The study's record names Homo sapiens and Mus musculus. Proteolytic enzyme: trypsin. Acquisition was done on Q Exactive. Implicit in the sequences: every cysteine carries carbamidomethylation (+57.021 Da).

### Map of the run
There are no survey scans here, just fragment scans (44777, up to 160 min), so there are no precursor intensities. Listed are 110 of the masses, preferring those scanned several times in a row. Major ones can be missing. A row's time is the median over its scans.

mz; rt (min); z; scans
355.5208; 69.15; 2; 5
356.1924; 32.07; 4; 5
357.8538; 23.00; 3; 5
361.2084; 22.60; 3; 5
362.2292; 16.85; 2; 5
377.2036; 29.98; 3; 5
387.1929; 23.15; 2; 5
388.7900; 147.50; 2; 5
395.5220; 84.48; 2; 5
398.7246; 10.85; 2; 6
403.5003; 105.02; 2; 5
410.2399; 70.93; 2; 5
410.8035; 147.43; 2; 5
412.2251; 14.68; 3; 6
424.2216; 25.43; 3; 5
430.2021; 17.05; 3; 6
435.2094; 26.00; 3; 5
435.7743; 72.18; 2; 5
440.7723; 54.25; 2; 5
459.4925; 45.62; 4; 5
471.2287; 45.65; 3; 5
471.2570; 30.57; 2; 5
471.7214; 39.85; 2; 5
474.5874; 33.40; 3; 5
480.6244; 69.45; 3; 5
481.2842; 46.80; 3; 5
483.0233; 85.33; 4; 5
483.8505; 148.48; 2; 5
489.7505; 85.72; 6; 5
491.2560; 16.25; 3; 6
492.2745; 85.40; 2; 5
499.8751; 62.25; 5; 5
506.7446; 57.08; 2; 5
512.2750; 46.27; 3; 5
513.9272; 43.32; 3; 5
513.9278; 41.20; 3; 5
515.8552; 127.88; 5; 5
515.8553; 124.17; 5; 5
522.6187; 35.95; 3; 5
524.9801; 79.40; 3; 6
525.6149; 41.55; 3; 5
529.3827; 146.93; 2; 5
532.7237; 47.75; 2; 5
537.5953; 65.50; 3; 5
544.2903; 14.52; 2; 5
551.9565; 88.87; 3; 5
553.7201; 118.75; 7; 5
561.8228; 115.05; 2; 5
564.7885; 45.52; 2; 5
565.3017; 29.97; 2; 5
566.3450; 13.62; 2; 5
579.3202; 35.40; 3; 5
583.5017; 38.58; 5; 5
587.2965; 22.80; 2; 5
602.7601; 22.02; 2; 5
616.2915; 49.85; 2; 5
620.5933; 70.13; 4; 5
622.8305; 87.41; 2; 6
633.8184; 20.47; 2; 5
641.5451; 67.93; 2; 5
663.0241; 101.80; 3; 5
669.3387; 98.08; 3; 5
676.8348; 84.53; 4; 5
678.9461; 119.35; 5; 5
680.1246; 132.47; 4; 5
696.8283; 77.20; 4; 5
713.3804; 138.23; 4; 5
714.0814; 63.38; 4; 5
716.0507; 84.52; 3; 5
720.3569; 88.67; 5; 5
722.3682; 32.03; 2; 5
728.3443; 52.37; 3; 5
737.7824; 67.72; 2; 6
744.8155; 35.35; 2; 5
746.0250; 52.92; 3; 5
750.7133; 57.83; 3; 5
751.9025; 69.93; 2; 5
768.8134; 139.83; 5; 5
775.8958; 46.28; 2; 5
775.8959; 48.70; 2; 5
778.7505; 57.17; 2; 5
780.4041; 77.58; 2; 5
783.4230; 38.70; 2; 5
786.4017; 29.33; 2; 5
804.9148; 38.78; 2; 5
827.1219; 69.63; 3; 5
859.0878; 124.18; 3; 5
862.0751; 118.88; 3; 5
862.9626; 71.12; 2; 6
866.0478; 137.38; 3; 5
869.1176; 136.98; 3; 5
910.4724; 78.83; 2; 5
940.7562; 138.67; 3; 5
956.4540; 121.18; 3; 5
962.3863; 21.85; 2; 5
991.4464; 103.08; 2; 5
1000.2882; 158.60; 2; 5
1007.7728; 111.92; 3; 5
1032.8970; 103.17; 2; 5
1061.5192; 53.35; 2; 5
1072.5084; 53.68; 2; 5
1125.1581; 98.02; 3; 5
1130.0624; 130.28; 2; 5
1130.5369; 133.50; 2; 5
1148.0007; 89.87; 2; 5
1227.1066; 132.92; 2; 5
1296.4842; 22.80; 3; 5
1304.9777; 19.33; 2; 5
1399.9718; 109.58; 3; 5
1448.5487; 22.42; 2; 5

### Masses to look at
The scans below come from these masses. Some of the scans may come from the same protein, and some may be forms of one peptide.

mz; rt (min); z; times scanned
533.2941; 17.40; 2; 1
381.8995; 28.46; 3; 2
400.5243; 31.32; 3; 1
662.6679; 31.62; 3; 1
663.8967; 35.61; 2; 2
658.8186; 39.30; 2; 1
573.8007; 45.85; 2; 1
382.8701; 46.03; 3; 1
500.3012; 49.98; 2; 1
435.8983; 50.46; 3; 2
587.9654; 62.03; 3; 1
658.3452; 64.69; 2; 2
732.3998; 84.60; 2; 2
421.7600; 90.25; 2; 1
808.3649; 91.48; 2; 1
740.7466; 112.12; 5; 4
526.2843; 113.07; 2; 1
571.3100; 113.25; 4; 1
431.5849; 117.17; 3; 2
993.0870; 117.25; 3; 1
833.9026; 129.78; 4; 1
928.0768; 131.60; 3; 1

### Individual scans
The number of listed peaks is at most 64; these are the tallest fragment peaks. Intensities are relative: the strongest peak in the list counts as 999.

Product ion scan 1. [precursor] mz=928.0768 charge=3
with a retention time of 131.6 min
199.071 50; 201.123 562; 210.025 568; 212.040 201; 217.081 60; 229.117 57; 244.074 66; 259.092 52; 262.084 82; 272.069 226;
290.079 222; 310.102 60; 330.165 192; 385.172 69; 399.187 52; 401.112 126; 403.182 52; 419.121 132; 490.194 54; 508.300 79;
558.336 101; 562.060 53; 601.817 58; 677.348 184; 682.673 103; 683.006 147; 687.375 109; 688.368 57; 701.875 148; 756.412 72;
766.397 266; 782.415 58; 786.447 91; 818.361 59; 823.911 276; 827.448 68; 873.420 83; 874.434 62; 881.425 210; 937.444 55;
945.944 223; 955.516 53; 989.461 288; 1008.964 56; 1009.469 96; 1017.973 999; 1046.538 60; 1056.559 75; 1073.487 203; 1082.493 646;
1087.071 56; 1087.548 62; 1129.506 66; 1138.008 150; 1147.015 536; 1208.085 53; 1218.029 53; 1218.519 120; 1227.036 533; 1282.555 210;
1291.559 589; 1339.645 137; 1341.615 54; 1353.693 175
Sequence: TVECEEGSEDDESLREMVELAAQR (0.99)
From: Cleavage and polyadenylation specificity factor subunit 3 (CPSF3, Q9UKF6, Homo sapiens)
Annotated peaks: int(SE-18) = 199.071, b2 = 201.123, int(SE) = 217.081, int(VE) = 229.117, int(EE) = 259.092, int(EC-28) = 262.084, int(EC-18) = 272.069, int(EC) = 290.079, b3 = 330.165, int(ECE-18) = 401.112, int(ECE) = 419.121, b4 = 490.194, y5 = 558.336, y10(2+) = 601.817, y6 = 687.375, y12(2+) = 701.875, y13(2+) = 766.397, y7 = 786.447, y21(3+) = 818.361, y14(2+) = 823.911, y15(2+) = 881.425, y16(2+) = 945.944, y17(2+) = 989.461, y18-18(2+) = 1008.964, y18-17(2+) = 1009.469, y18(2+) = 1017.973, y9 = 1046.538, y19-18(2+) = 1073.487, y19(2+) = 1082.493, y20-18(2+) = 1138.008, y20(2+) = 1147.015, y21-18(2+) = 1218.029, y21-17(2+) = 1218.519, y21(2+) = 1227.036, y22-18(2+) = 1282.555, y22(2+) = 1291.559

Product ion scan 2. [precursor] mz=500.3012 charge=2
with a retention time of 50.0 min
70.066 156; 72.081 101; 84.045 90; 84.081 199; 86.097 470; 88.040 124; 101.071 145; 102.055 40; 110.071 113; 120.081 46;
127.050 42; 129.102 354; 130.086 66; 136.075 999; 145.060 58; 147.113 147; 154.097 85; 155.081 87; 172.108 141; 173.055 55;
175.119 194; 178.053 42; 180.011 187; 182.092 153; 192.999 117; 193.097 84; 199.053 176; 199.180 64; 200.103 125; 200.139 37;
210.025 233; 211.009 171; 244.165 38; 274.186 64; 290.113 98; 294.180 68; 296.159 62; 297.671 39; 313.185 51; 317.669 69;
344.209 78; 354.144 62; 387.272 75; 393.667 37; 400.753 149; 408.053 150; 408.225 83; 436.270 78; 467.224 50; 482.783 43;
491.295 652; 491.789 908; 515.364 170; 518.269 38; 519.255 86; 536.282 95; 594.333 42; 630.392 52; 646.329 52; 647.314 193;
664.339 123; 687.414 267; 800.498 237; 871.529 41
Sequence: QALGDKIVR (0.99)
From: Ubiquitin carboxyl-terminal hydrolase 10 (USP10, Q14694, Homo sapiens)
Annotated peaks: immonium V = 72.081, immonium Q-17 = 84.045, immonium K-17 = 84.081, immonium L/I = 86.097, immonium D = 88.040, a1 = 101.071, int(GD-28) = 145.060, a2 = 172.108, int(GD) = 173.055, y1 = 175.119, b2-18 = 182.092, b2 = 200.103, y2 = 274.186, b3-17 = 296.159, b3 = 313.185, y6(2+) = 344.209, y3 = 387.272, y7(2+) = 400.753, y8(2+) = 436.270, b5-18 = 467.224, precursor-18(2+) = 491.295, precursor-17(2+) = 491.789, y4 = 515.364, y5 = 630.392, y6 = 687.414, y7 = 800.498, y8 = 871.529

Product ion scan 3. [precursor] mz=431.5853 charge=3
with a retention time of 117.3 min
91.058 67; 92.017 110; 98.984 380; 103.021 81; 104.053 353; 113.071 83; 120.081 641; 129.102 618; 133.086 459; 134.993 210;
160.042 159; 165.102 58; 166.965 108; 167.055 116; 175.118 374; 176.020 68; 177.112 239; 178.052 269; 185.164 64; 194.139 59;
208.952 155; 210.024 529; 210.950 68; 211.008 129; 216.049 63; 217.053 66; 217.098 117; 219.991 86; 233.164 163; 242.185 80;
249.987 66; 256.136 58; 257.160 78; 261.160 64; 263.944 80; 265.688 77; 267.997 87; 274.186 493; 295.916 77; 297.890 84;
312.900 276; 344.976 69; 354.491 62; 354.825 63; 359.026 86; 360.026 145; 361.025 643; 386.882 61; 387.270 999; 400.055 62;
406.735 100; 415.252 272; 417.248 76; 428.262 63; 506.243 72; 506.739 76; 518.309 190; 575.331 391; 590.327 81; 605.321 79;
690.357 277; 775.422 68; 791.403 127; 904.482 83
Sequence: IKFLTDGMLVR (0.99)
From: Probable ATP-dependent RNA helicase DHX35 (DHX35, Q9H5Z1, Homo sapiens)
Annotated peaks: immonium M = 104.053, immonium F = 120.081, y1 = 175.118, y3(2+) = 194.139, b2 = 242.185, y2-17 = 257.160, y2 = 274.186, y3 = 387.270, y4 = 518.309, y5 = 575.331, y10(2+) = 590.327, y6 = 690.357, y7 = 791.403, y8 = 904.482

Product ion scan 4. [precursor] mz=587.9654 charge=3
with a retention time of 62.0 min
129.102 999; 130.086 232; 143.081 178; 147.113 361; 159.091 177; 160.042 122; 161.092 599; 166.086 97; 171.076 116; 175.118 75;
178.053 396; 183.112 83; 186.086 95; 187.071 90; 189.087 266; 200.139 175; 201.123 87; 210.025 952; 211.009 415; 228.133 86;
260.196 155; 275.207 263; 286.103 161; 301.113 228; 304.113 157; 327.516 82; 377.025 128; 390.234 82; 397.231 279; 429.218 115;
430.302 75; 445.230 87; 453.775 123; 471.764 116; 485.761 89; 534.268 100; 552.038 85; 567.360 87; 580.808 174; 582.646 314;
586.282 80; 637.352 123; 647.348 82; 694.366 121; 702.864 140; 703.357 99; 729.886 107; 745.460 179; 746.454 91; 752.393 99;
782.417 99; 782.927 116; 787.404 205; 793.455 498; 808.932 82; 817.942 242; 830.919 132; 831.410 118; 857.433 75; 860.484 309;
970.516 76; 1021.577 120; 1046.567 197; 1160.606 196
Sequence: TSDANINWN(+0.98)NLKDKK (0.85); alternatively TSDANINWNN(+0.98)LKDKK (0.10)
From: Serotransferrin (TF, Q29443, Bos taurus), a common contaminant
Annotated peaks for the leading candidate: y1-18 = 129.102, y1-17 = 130.086, y1 = 147.113, immonium W = 159.091, a2 = 161.092, b2-18 = 171.076, b2 = 189.087, y2 = 275.207, b3-18 = 286.103, int(DAN) = 301.113, b3 = 304.113, y3 = 390.234, y9(2+) = 580.808, y10(2+) = 637.352, y11(2+) = 694.366, y12(2+) = 729.886, y6 = 745.460, y13(2+) = 787.404, y14(2+) = 830.919, y7 = 860.484, y8 = 1046.567, y9 = 1160.606

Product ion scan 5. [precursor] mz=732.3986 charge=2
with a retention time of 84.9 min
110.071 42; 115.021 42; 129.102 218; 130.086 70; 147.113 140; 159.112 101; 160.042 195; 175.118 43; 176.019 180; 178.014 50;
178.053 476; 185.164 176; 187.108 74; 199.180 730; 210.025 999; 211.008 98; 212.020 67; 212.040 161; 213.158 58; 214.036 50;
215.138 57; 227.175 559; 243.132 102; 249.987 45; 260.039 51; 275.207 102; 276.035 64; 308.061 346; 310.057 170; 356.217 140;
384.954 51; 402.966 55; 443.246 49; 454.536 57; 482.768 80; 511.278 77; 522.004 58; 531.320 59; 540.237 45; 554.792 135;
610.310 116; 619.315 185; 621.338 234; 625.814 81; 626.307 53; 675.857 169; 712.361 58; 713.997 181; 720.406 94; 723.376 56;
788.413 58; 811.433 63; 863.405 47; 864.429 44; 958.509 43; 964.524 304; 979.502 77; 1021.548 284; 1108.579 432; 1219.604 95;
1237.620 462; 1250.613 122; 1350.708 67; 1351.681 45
Sequence: ILESGPFVSCVKK (0.99)
From: Serotransferrin (TF, Q29443, Bos taurus), a common contaminant
Annotated peaks: y1-18 = 129.102, y1-17 = 130.086, y1 = 147.113, int(VS-28) = 159.112, int(VS) = 187.108, a2 = 199.180, int(LE-28) = 215.138, b2 = 227.175, int(LE) = 243.132, y2 = 275.207, b3 = 356.217, b4 = 443.246, y8(2+) = 482.768, y9(2+) = 511.278, y10(2+) = 554.792, y11-18(2+) = 610.310, y11(2+) = 619.315, y5 = 621.338, y12(2+) = 675.857, y6 = 720.406, y8 = 964.524, y9 = 1021.548, y10 = 1108.579, y11-18 = 1219.604, y11 = 1237.620, y12 = 1350.708

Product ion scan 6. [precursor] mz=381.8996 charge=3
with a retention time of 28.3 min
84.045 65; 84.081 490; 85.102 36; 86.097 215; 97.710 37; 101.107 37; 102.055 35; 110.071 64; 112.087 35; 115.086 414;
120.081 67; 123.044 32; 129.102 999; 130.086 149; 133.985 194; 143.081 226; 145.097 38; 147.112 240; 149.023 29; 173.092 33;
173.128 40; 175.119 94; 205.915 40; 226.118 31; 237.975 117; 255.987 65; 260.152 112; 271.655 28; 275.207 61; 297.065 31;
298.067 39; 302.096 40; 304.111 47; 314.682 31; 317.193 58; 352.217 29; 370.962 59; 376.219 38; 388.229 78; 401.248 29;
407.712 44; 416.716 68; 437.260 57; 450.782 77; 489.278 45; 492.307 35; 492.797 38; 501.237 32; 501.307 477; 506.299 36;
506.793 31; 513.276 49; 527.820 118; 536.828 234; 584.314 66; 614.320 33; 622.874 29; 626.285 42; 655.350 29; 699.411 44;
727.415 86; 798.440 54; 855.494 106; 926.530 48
Sequence: AATVREQLKK (0.99)
From: Probable ATP-dependent RNA helicase DHX35 (DHX35, Q9H5Z1, Homo sapiens)
Annotated peaks: immonium E-18 = 84.045, immonium K-17 = 84.081, immonium L/I = 86.097, immonium K = 101.107, immonium E = 102.055, immonium R-17 = 112.087, a2 = 115.086, y1-18 = 129.102, y1-17 = 130.086, b2 = 143.081, y1 = 147.112, b3-18 = 226.118, y2 = 275.207, y5-17(2+) = 314.682, precursor-17(3+) = 376.219, y6(2+) = 401.248, y7(2+) = 450.782, y8-18(2+) = 492.307, y8-17(2+) = 492.797, y8(2+) = 501.307, int(VREQ) = 513.276, y9-18(2+) = 527.820, y9(2+) = 536.828

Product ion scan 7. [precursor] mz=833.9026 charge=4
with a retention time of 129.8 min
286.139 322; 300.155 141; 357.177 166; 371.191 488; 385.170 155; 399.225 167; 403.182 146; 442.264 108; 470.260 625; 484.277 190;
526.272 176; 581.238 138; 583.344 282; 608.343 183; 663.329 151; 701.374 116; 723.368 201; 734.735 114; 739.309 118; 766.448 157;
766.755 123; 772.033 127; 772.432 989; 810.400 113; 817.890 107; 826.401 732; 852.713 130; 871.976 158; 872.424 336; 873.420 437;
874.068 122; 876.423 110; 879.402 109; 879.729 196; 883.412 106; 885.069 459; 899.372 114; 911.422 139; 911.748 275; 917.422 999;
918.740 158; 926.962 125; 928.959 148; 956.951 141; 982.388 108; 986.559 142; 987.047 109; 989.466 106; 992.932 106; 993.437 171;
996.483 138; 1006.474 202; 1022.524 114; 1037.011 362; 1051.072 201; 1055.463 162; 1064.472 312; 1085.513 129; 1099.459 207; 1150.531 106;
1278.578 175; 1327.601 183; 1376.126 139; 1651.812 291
Sequence: AIVDALPPPCESACTVPTDVDKWFHHQKN (0.90)
From: Inorganic pyrophosphatase (PPA1, Q15181, Homo sapiens)
Annotated peaks: int(VDA) = 286.139, int(DAL) = 300.155, b4 = 399.225, int(HHQ) = 403.182, a5 = 442.264, b5 = 470.260, y4 = 526.272, int(PPPCE) = 581.238, b6 = 583.344, y5 = 663.329, y6 = 810.400, y13-17(2+) = 817.890, y13(2+) = 826.401, y21(3+) = 852.713, y22(3+) = 885.069, y23(3+) = 917.422, y7 = 996.483, y16(2+) = 1006.474, y18(2+) = 1085.513, y21(2+) = 1278.578, y13 = 1651.812

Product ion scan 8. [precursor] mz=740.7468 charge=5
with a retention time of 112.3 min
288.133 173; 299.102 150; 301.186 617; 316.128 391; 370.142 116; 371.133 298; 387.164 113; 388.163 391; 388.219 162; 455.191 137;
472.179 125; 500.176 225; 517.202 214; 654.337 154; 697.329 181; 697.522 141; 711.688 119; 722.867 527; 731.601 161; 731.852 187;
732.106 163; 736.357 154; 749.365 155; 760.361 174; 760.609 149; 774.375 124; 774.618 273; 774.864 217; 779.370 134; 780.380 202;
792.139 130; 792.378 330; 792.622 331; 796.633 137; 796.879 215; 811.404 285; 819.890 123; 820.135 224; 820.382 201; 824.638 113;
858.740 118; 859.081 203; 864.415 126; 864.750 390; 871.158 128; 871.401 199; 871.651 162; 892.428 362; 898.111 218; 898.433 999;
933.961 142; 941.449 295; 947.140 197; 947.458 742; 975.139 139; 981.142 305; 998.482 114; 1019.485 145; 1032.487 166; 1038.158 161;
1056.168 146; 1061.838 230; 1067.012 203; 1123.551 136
Sequence: no peptide assigned

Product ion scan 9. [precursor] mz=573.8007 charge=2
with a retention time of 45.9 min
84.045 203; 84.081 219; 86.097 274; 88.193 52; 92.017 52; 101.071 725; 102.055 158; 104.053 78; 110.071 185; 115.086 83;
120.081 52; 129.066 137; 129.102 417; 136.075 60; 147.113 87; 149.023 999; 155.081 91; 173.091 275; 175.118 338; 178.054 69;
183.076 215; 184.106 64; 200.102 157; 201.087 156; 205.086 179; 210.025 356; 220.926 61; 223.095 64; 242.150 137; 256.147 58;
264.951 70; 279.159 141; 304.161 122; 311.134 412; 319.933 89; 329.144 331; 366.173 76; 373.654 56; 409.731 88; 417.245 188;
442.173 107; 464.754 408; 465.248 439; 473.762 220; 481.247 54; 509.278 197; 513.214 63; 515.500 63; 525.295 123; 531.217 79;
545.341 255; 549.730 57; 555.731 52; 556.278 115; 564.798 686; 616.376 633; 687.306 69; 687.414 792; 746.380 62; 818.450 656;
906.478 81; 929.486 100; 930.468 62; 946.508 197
Sequence: EAQMAAKLER (0.99)
From: Stathmin (STMN1, P16949, Homo sapiens)
Annotated peaks: immonium E-18 = 84.045, immonium K-17 = 84.081, immonium L/I = 86.097, immonium Q = 101.071, a1 = 102.055, immonium M = 104.053, a2 = 173.091, y1 = 175.118, b2-18 = 183.076, int(AQ) = 200.102, b2 = 201.087, y2 = 304.161, b3-18 = 311.134, b3 = 329.144, y7(2+) = 409.731, y3 = 417.245, b4-18 = 442.173, y8-18(2+) = 464.754, y8-17(2+) = 465.248, y8(2+) = 473.762, y9(2+) = 509.278, b5-18 = 513.214, b5 = 531.217, y4 = 545.341, precursor-18(2+) = 564.798, y5 = 616.376, y6 = 687.414, y7 = 818.450, y8-17 = 929.486, y8 = 946.508

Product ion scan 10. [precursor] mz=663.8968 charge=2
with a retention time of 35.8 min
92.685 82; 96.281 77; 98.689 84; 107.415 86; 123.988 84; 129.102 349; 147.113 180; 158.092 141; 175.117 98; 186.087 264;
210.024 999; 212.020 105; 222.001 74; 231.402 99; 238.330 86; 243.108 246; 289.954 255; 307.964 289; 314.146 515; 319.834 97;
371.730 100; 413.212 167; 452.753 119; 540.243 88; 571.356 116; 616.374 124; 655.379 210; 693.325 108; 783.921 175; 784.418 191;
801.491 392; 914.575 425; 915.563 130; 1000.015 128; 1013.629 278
Sequence: NAGAVIGKGGKNIK (0.99)
From: Heterogeneous nuclear ribonucleoprotein K (HNRNPK, P61978, Homo sapiens)
Annotated peaks: y1-18 = 129.102, y1 = 147.113, a2 = 158.092, b2 = 186.087, b3 = 243.108, b4 = 314.146, b5 = 413.212, y12(2+) = 571.356, y6 = 616.374, precursor-17(2+) = 655.379, y8 = 801.491, y9 = 914.575

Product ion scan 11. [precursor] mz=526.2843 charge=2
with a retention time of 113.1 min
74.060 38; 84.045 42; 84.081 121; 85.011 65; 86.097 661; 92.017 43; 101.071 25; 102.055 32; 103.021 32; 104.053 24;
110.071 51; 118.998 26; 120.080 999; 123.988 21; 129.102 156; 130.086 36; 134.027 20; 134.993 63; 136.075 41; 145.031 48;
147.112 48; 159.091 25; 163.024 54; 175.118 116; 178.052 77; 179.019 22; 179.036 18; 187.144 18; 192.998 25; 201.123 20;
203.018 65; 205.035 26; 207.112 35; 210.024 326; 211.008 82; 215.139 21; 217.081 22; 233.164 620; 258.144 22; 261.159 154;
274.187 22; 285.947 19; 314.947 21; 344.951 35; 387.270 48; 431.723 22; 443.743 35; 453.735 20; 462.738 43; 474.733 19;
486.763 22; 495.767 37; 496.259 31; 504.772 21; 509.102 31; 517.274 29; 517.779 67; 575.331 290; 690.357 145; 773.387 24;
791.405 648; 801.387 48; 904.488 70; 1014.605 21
Relative to scan 3, the neutral mass is about 241.18 Da lighter. Recurring here: that scan's y1, y2, y3, y5, y6, y7 and y8.
Sequence: FLTDGMLVR (0.99)
From: Probable ATP-dependent RNA helicase DHX35 (DHX35, Q9H5Z1, Homo sapiens)
Annotated peaks: immonium T = 74.060, immonium L/I = 86.097, immonium M = 104.053, immonium F = 120.080, y1 = 175.118, int(LT-28) = 187.144, int(LT) = 215.139, int(TD) = 217.081, a2 = 233.164, b2 = 261.159, y2 = 274.187, y3 = 387.270, y8-18(2+) = 443.743, precursor-18(2+) = 517.274, y5 = 575.331, y6 = 690.357, y7-18 = 773.387, y7 = 791.405, y8 = 904.488

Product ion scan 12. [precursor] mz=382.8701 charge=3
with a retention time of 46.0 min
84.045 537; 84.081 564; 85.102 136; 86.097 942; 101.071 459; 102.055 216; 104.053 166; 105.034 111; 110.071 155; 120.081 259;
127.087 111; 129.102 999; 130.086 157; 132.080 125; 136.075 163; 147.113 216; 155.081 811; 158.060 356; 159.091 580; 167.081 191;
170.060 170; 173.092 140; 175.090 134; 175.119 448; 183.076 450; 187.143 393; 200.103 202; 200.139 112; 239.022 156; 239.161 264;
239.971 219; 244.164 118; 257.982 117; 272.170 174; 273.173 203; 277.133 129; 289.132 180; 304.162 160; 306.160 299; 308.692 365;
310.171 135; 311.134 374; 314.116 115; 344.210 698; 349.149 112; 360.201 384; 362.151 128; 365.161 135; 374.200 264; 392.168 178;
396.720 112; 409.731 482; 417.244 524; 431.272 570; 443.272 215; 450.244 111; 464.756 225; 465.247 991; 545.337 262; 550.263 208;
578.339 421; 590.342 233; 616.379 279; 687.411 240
The same neutral mass as scan 9, in a different charge state and at about the same time. Shared peaks include that scan's y1, y2, y3, y4, y5, y6 and y7(2+).
Sequence: EAQMAAKLER (0.99)
From: Stathmin (STMN1, P16949, Homo sapiens)
Annotated peaks: immonium E-18 = 84.045, immonium K-17 = 84.081, immonium L/I = 86.097, immonium Q = 101.071, a1 = 102.055, immonium M = 104.053, a2 = 173.092, y1 = 175.119, b2-18 = 183.076, y4(2+) = 273.173, y2 = 304.162, y5(2+) = 308.692, b3-18 = 311.134, y6(2+) = 344.210, y7(2+) = 409.731, y3 = 417.244, y8-18(2+) = 464.756, y8-17(2+) = 465.247, y4 = 545.337, y5 = 616.379, y6 = 687.411

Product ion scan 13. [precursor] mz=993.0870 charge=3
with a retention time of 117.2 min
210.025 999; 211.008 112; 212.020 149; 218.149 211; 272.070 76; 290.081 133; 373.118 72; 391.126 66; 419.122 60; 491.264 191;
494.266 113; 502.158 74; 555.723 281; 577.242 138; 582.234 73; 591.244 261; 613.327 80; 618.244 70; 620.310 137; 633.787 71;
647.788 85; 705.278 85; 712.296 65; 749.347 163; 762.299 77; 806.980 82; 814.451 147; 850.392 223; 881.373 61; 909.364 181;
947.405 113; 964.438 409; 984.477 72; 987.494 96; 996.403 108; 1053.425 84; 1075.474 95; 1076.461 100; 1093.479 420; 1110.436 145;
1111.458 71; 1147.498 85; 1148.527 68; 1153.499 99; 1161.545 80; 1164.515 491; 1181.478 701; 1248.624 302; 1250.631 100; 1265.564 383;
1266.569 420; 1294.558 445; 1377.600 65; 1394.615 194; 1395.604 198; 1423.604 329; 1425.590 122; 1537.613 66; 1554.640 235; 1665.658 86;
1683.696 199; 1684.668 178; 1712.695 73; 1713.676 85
Sequence: CDRWSGFSGGAIECETAENTEECIAK (0.99)
From: Serotransferrin (TF, Q29443, Bos taurus), a common contaminant
Annotated peaks: y2 = 218.149, int(EC-18) = 272.070, int(EC) = 290.081, int(CET-18) = 373.118, int(CET) = 391.126, int(ECE) = 419.122, y4 = 491.264, b10(2+) = 555.723, b11-18(2+) = 582.234, b11(2+) = 591.244, b4 = 618.244, y5 = 620.310, b12(2+) = 647.788, b5 = 705.278, b13(2+) = 712.296, y6 = 749.347, b6 = 762.299, y7 = 850.392, a7 = 881.373, b7 = 909.364, y8-17 = 947.405, y8 = 964.438, b8 = 996.403, b9 = 1053.425, y9-18 = 1075.474, y9-17 = 1076.461, y9 = 1093.479, b10 = 1110.436, y10-17 = 1147.498, y10 = 1164.515, b11 = 1181.478, y11 = 1265.564, a12 = 1266.569, b12 = 1294.558, y12-17 = 1377.600, y12 = 1394.615, a13 = 1395.604, b13 = 1423.604, y13-17 = 1537.613, y13 = 1554.640, y14-18 = 1665.658, y14 = 1683.696, b15 = 1712.695

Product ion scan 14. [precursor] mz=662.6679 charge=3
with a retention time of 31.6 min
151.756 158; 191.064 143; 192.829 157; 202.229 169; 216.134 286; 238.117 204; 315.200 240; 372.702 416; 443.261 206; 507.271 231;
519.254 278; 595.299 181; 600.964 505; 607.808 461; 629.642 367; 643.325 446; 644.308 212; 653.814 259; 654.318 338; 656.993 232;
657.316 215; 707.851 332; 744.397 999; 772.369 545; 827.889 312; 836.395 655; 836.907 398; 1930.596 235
Sequence: VSKQEEASGGPTAPKAESGR (0.90)
From: Vasodilator-stimulated phosphoprotein (VASP, P50552, Homo sapiens)
Annotated peaks: int(SK) = 216.134, b3 = 315.200, y7(2+) = 372.702, b4 = 443.261, y10(2+) = 507.271, y5 = 519.254, y13(2+) = 607.808, y19(3+) = 629.642, y14(2+) = 643.325, precursor-17(3+) = 656.993, y15(2+) = 707.851, y7 = 744.397, b7 = 772.369, y17-17(2+) = 827.889, y17(2+) = 836.395

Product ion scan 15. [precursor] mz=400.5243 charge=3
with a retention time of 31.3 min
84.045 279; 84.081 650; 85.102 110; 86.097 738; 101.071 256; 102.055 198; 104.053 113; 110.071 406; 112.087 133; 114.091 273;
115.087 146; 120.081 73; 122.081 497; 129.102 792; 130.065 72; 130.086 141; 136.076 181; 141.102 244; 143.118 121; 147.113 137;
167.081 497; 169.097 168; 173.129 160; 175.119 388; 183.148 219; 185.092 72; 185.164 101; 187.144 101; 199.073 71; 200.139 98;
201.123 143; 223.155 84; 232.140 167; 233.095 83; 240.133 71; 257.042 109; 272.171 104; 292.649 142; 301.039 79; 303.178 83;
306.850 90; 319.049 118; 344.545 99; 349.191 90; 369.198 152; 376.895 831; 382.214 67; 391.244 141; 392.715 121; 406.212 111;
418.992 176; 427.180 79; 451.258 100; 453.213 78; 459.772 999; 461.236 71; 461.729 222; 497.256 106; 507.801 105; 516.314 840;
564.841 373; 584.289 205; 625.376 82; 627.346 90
Sequence: EMQNLSQHGR (0.99)
From: Secretory carrier-associated membrane protein 1 (SCAMP1, O15126, Homo sapiens)
Annotated peaks: immonium E-18 = 84.045, immonium L/I = 86.097, immonium Q = 101.071, a1 = 102.055, immonium M = 104.053, immonium H = 110.071, immonium R-17 = 112.087, y1 = 175.119, y2 = 232.140, a2 = 233.095, y5(2+) = 292.649, y6(2+) = 349.191, y3 = 369.198, y7(2+) = 406.212, y8-18(2+) = 461.236, y8-17(2+) = 461.729, y4 = 497.256, y5 = 584.289

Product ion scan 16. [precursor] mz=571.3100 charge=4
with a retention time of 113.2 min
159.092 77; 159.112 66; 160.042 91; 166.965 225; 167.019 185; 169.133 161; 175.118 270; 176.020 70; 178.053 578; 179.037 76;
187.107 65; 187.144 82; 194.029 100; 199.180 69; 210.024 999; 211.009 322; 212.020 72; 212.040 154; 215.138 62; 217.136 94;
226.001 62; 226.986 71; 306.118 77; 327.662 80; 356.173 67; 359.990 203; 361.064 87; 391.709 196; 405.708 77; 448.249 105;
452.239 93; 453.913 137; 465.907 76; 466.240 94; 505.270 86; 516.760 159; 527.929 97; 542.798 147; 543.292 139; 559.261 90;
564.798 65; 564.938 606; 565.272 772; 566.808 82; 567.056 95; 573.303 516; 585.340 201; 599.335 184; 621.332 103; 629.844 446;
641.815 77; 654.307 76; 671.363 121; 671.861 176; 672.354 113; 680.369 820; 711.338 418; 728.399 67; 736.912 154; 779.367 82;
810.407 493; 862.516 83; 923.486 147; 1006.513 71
Sequence: GPVREGDVLTLLESEREARR (0.90)
From: Small ribosomal subunit protein eS28 (RPS28, P62857, Homo sapiens)
Annotated peaks: y1 = 175.118, b7(2+) = 356.173, b8(2+) = 405.708, y7(2+) = 452.239, y11(3+) = 453.913, y8(2+) = 516.760, precursor-18(4+) = 566.808, precursor-17(4+) = 567.056, y9(2+) = 573.303, y10-17(2+) = 621.332, y10(2+) = 629.844, y11-18(2+) = 671.363, y11-18(2+) 13C = 671.861, y11(2+) = 680.369, b7 = 711.338, y12-17(2+) = 728.399, y12(2+) = 736.912, b8 = 810.407, b9 = 923.486

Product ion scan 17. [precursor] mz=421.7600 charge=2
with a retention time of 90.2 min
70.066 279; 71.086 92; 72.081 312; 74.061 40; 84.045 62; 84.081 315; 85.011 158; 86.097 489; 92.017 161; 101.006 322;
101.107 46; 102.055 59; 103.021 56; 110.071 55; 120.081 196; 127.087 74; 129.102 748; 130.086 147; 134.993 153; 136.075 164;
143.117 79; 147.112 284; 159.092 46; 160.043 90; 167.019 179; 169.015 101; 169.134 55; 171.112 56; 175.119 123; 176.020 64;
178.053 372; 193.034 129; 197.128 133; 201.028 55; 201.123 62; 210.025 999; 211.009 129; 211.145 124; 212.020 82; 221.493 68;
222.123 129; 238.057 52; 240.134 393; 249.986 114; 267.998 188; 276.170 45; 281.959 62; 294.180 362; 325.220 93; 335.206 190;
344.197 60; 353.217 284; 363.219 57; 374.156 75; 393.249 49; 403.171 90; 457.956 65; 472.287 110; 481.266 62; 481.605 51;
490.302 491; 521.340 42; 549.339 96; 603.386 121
Sequence: (-17.03)-QKLPVFK (0.99)
From: Probable ATP-dependent RNA helicase DHX35 (DHX35, Q9H5Z1, Homo sapiens)
Annotated peaks: immonium P = 70.066, immonium V = 72.081, a1 = 84.045, immonium K-17 = 84.081, immonium L/I = 86.097, immonium K = 101.107, immonium F = 120.081, y1-18 = 129.102, y1-17 = 130.086, y1 = 147.112, b2-18 = 222.123, b2 = 240.134, y2-18 = 276.170, y2 = 294.180, a3 = 325.220, b3-18 = 335.206, int(PVF) = 344.197, b3 = 353.217, y3 = 393.249, y4 = 490.302, a5 = 521.340, b5 = 549.339, y5 = 603.386

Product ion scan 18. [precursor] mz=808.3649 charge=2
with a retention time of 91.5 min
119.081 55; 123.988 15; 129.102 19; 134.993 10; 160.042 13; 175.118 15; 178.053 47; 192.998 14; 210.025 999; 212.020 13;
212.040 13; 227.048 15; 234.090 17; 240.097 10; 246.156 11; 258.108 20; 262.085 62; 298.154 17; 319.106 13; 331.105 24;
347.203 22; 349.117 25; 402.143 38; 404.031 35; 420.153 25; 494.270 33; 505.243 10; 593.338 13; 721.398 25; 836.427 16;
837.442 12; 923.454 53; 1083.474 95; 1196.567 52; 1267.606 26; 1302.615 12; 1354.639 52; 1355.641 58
Sequence: TCSALCSGQVFTQ(+0.98)R (0.50); alternatively TCSALCSGQ(+0.98)VFTQR (0.45)
From: Mannan-binding lectin serine protease 2 (MASP2, O00187, Homo sapiens)
Annotated peaks for the leading candidate: y1 = 175.118, a2 = 234.090, b2 = 262.085, int(CSA) = 319.106, b3-18 = 331.105, b3 = 349.117, b4-18 = 402.143, b4 = 420.153, y7 = 836.427, y8 = 923.454, y10 = 1196.567, y11 = 1267.606, y12 = 1354.639, y12 13C = 1355.641

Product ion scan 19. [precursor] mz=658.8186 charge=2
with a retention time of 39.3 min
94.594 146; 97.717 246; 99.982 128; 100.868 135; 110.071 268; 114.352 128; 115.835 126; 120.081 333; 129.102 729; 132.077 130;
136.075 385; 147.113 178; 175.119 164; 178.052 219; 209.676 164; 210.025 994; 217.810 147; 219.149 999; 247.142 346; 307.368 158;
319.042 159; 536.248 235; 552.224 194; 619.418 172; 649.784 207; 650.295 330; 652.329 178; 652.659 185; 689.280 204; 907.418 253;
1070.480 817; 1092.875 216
Sequence: FVYEKTGGCQK (0.90)
From: Ubiquitin carboxyl-terminal hydrolase 10 (USP10, Q14694, Homo sapiens)
Annotated peaks: immonium F = 120.081, y1-18 = 129.102, immonium Y = 136.075, y1 = 147.113, a2 = 219.149, b2 = 247.142, y6 = 650.295, y8 = 907.418, y9 = 1070.480

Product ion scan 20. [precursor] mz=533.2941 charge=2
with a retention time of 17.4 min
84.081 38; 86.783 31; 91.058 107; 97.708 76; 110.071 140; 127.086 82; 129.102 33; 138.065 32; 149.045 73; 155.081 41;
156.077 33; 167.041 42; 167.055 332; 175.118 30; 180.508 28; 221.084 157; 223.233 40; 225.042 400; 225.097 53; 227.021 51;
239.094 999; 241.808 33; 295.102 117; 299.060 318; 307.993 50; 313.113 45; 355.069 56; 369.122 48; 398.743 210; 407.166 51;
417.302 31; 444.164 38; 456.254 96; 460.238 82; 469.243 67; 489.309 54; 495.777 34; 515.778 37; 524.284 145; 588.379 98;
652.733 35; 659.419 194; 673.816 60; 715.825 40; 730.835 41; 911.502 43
Sequence: GPN(+0.98)HAVVSRK (0.99)
From: Serotransferrin (TF, Q29443, Bos taurus), a common contaminant
Annotated peaks: immonium K-17 = 84.081, immonium H = 110.071, a2 = 127.086, y1-18 = 129.102, b2 = 155.081, y7(2+) = 398.743, b4 = 407.166, y8(2+) = 456.254, b9(2+) = 460.238, y4 = 489.309, y9-18(2+) = 495.777, precursor-18(2+) = 524.284, y5 = 588.379, y6 = 659.419, y8 = 911.502

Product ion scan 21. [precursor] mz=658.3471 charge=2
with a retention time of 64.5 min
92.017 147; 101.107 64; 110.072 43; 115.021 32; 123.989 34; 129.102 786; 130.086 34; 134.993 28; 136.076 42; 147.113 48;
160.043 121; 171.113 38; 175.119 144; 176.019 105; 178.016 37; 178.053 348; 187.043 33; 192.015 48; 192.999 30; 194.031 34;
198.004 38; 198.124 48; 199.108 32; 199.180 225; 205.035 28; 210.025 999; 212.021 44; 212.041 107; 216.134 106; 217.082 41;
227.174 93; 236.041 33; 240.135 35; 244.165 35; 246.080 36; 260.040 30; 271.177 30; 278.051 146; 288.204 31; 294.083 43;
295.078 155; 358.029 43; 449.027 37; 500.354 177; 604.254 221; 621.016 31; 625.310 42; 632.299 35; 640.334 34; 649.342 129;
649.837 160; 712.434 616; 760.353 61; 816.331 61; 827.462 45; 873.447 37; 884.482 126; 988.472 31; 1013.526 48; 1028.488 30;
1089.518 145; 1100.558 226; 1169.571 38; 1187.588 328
Sequence: KSSEGDPDLVLR (0.99)
From: Probable ATP-dependent RNA helicase DHX35 (DHX35, Q9H5Z1, Homo sapiens)
Annotated peaks: a1 = 101.107, y1 = 175.119, b2-18 = 198.124, b2-17 = 199.108, b2 = 216.134, y2-17 = 271.177, y2 = 288.204, y4 = 500.354, b6 = 604.254, precursor-18(2+) = 649.342, precursor-17(2+) = 649.837, y6 = 712.434, b8 = 816.331, y7 = 827.462, y8 = 884.482, y9 = 1013.526, b10 = 1028.488, y10 = 1100.558, y11-18 = 1169.571, y11 = 1187.588

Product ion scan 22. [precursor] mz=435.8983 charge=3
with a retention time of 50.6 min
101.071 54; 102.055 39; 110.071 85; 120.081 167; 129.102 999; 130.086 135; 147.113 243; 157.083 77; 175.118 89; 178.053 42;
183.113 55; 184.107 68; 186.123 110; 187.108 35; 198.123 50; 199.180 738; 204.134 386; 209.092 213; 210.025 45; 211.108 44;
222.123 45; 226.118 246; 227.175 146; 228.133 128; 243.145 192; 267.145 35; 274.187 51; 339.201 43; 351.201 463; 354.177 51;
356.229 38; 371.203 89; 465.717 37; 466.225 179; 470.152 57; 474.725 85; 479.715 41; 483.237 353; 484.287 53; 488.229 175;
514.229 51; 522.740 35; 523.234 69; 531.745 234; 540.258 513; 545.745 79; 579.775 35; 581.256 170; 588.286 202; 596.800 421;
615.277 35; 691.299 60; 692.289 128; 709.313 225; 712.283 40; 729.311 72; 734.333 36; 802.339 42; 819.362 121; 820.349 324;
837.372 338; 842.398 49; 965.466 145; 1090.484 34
Sequence: ILNKQQDDFGK (0.99)
From: Serotransferrin (TF, Q29443, Bos taurus), a common contaminant
Annotated peaks: immonium Q = 101.071, immonium F = 120.081, y1-18 = 129.102, y1-17 = 130.086, y1 = 147.113, y2-18 = 186.123, y2-17 = 187.108, a2 = 199.180, y2 = 204.134, b2 = 227.175, int(LN) = 228.133, int(NK) = 243.145, y3 = 351.201, int(LNK) = 356.229, int(NKQ) = 371.203, y4 = 466.225, y8-17(2+) = 474.725, y8(2+) = 483.237, int(LNKQ) = 484.287, y9-17(2+) = 531.745, y9(2+) = 540.258, y5 = 581.256, y10-17(2+) = 588.286, y10(2+) = 596.800, y6-18 = 691.299, y6-17 = 692.289, y6 = 709.313, y7-18 = 819.362, y7-17 = 820.349, y7 = 837.372, y8 = 965.466

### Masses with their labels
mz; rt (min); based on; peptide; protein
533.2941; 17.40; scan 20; GPN(+0.98)HAVVSRK; TF of Bos taurus, a contaminant
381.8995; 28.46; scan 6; AATVREQLKK; DHX35
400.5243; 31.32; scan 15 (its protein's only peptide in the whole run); EMQNLSQHGR; SCAMP1 (rests on one peptide)
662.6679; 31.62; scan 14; VSKQEEASGGPTAPKAESGR; VASP
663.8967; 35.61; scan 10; NAGAVIGKGGKNIK; HNRNPK
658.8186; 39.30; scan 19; FVYEKTGGCQK; USP10
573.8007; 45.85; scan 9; EAQMAAKLER; STMN1
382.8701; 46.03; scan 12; EAQMAAKLER; STMN1
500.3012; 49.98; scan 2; QALGDKIVR; USP10
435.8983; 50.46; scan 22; ILNKQQDDFGK; TF of Bos taurus, a contaminant
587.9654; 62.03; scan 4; TSDANINWN(+0.98)NLKDKK (site uncertain); TF of Bos taurus, a contaminant
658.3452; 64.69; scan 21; KSSEGDPDLVLR; DHX35
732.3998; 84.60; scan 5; ILESGPFVSCVKK; TF of Bos taurus, a contaminant
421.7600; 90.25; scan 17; (-17.03)-QKLPVFK; DHX35
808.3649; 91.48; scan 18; TCSALCSGQVFTQ(+0.98)R (site uncertain); MASP2
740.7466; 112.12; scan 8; no label; -
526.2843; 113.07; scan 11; FLTDGMLVR; DHX35
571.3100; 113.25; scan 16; GPVREGDVLTLLESEREARR; RPS28
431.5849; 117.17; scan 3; IKFLTDGMLVR; DHX35
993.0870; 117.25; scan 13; CDRWSGFSGGAIECETAENTEECIAK; TF of Bos taurus, a contaminant
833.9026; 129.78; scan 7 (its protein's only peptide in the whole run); AIVDALPPPCESACTVPTDVDKWFHHQKN; PPA1 (rests on one peptide)
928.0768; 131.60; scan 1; TVECEEGSEDDESLREMVELAAQR; CPSF3

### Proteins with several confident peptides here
- Scans 2 and 19: 2 peptides of Ubiquitin carboxyl-terminal hydrolase 10 (USP10, Q14694, Homo sapiens). These scans cover residues 483-491 and 689-699 of its 798 residues.
- Scans 3, 6, 11, 17 and 21: 5 peptides of Probable ATP-dependent RNA helicase DHX35 (DHX35, Q9H5Z1, Homo sapiens). These scans cover residues 52-58, 149-159, 578-587 and 597-608 of its 703 residues.
- Scans 4, 5, 13, 20 and 22: 5 peptides of Serotransferrin (TF, Q29443, Bos taurus), a common contaminant. These scans cover residues 48-60, 377-402, 457-471, 608-617 and 626-636 of its 704 residues.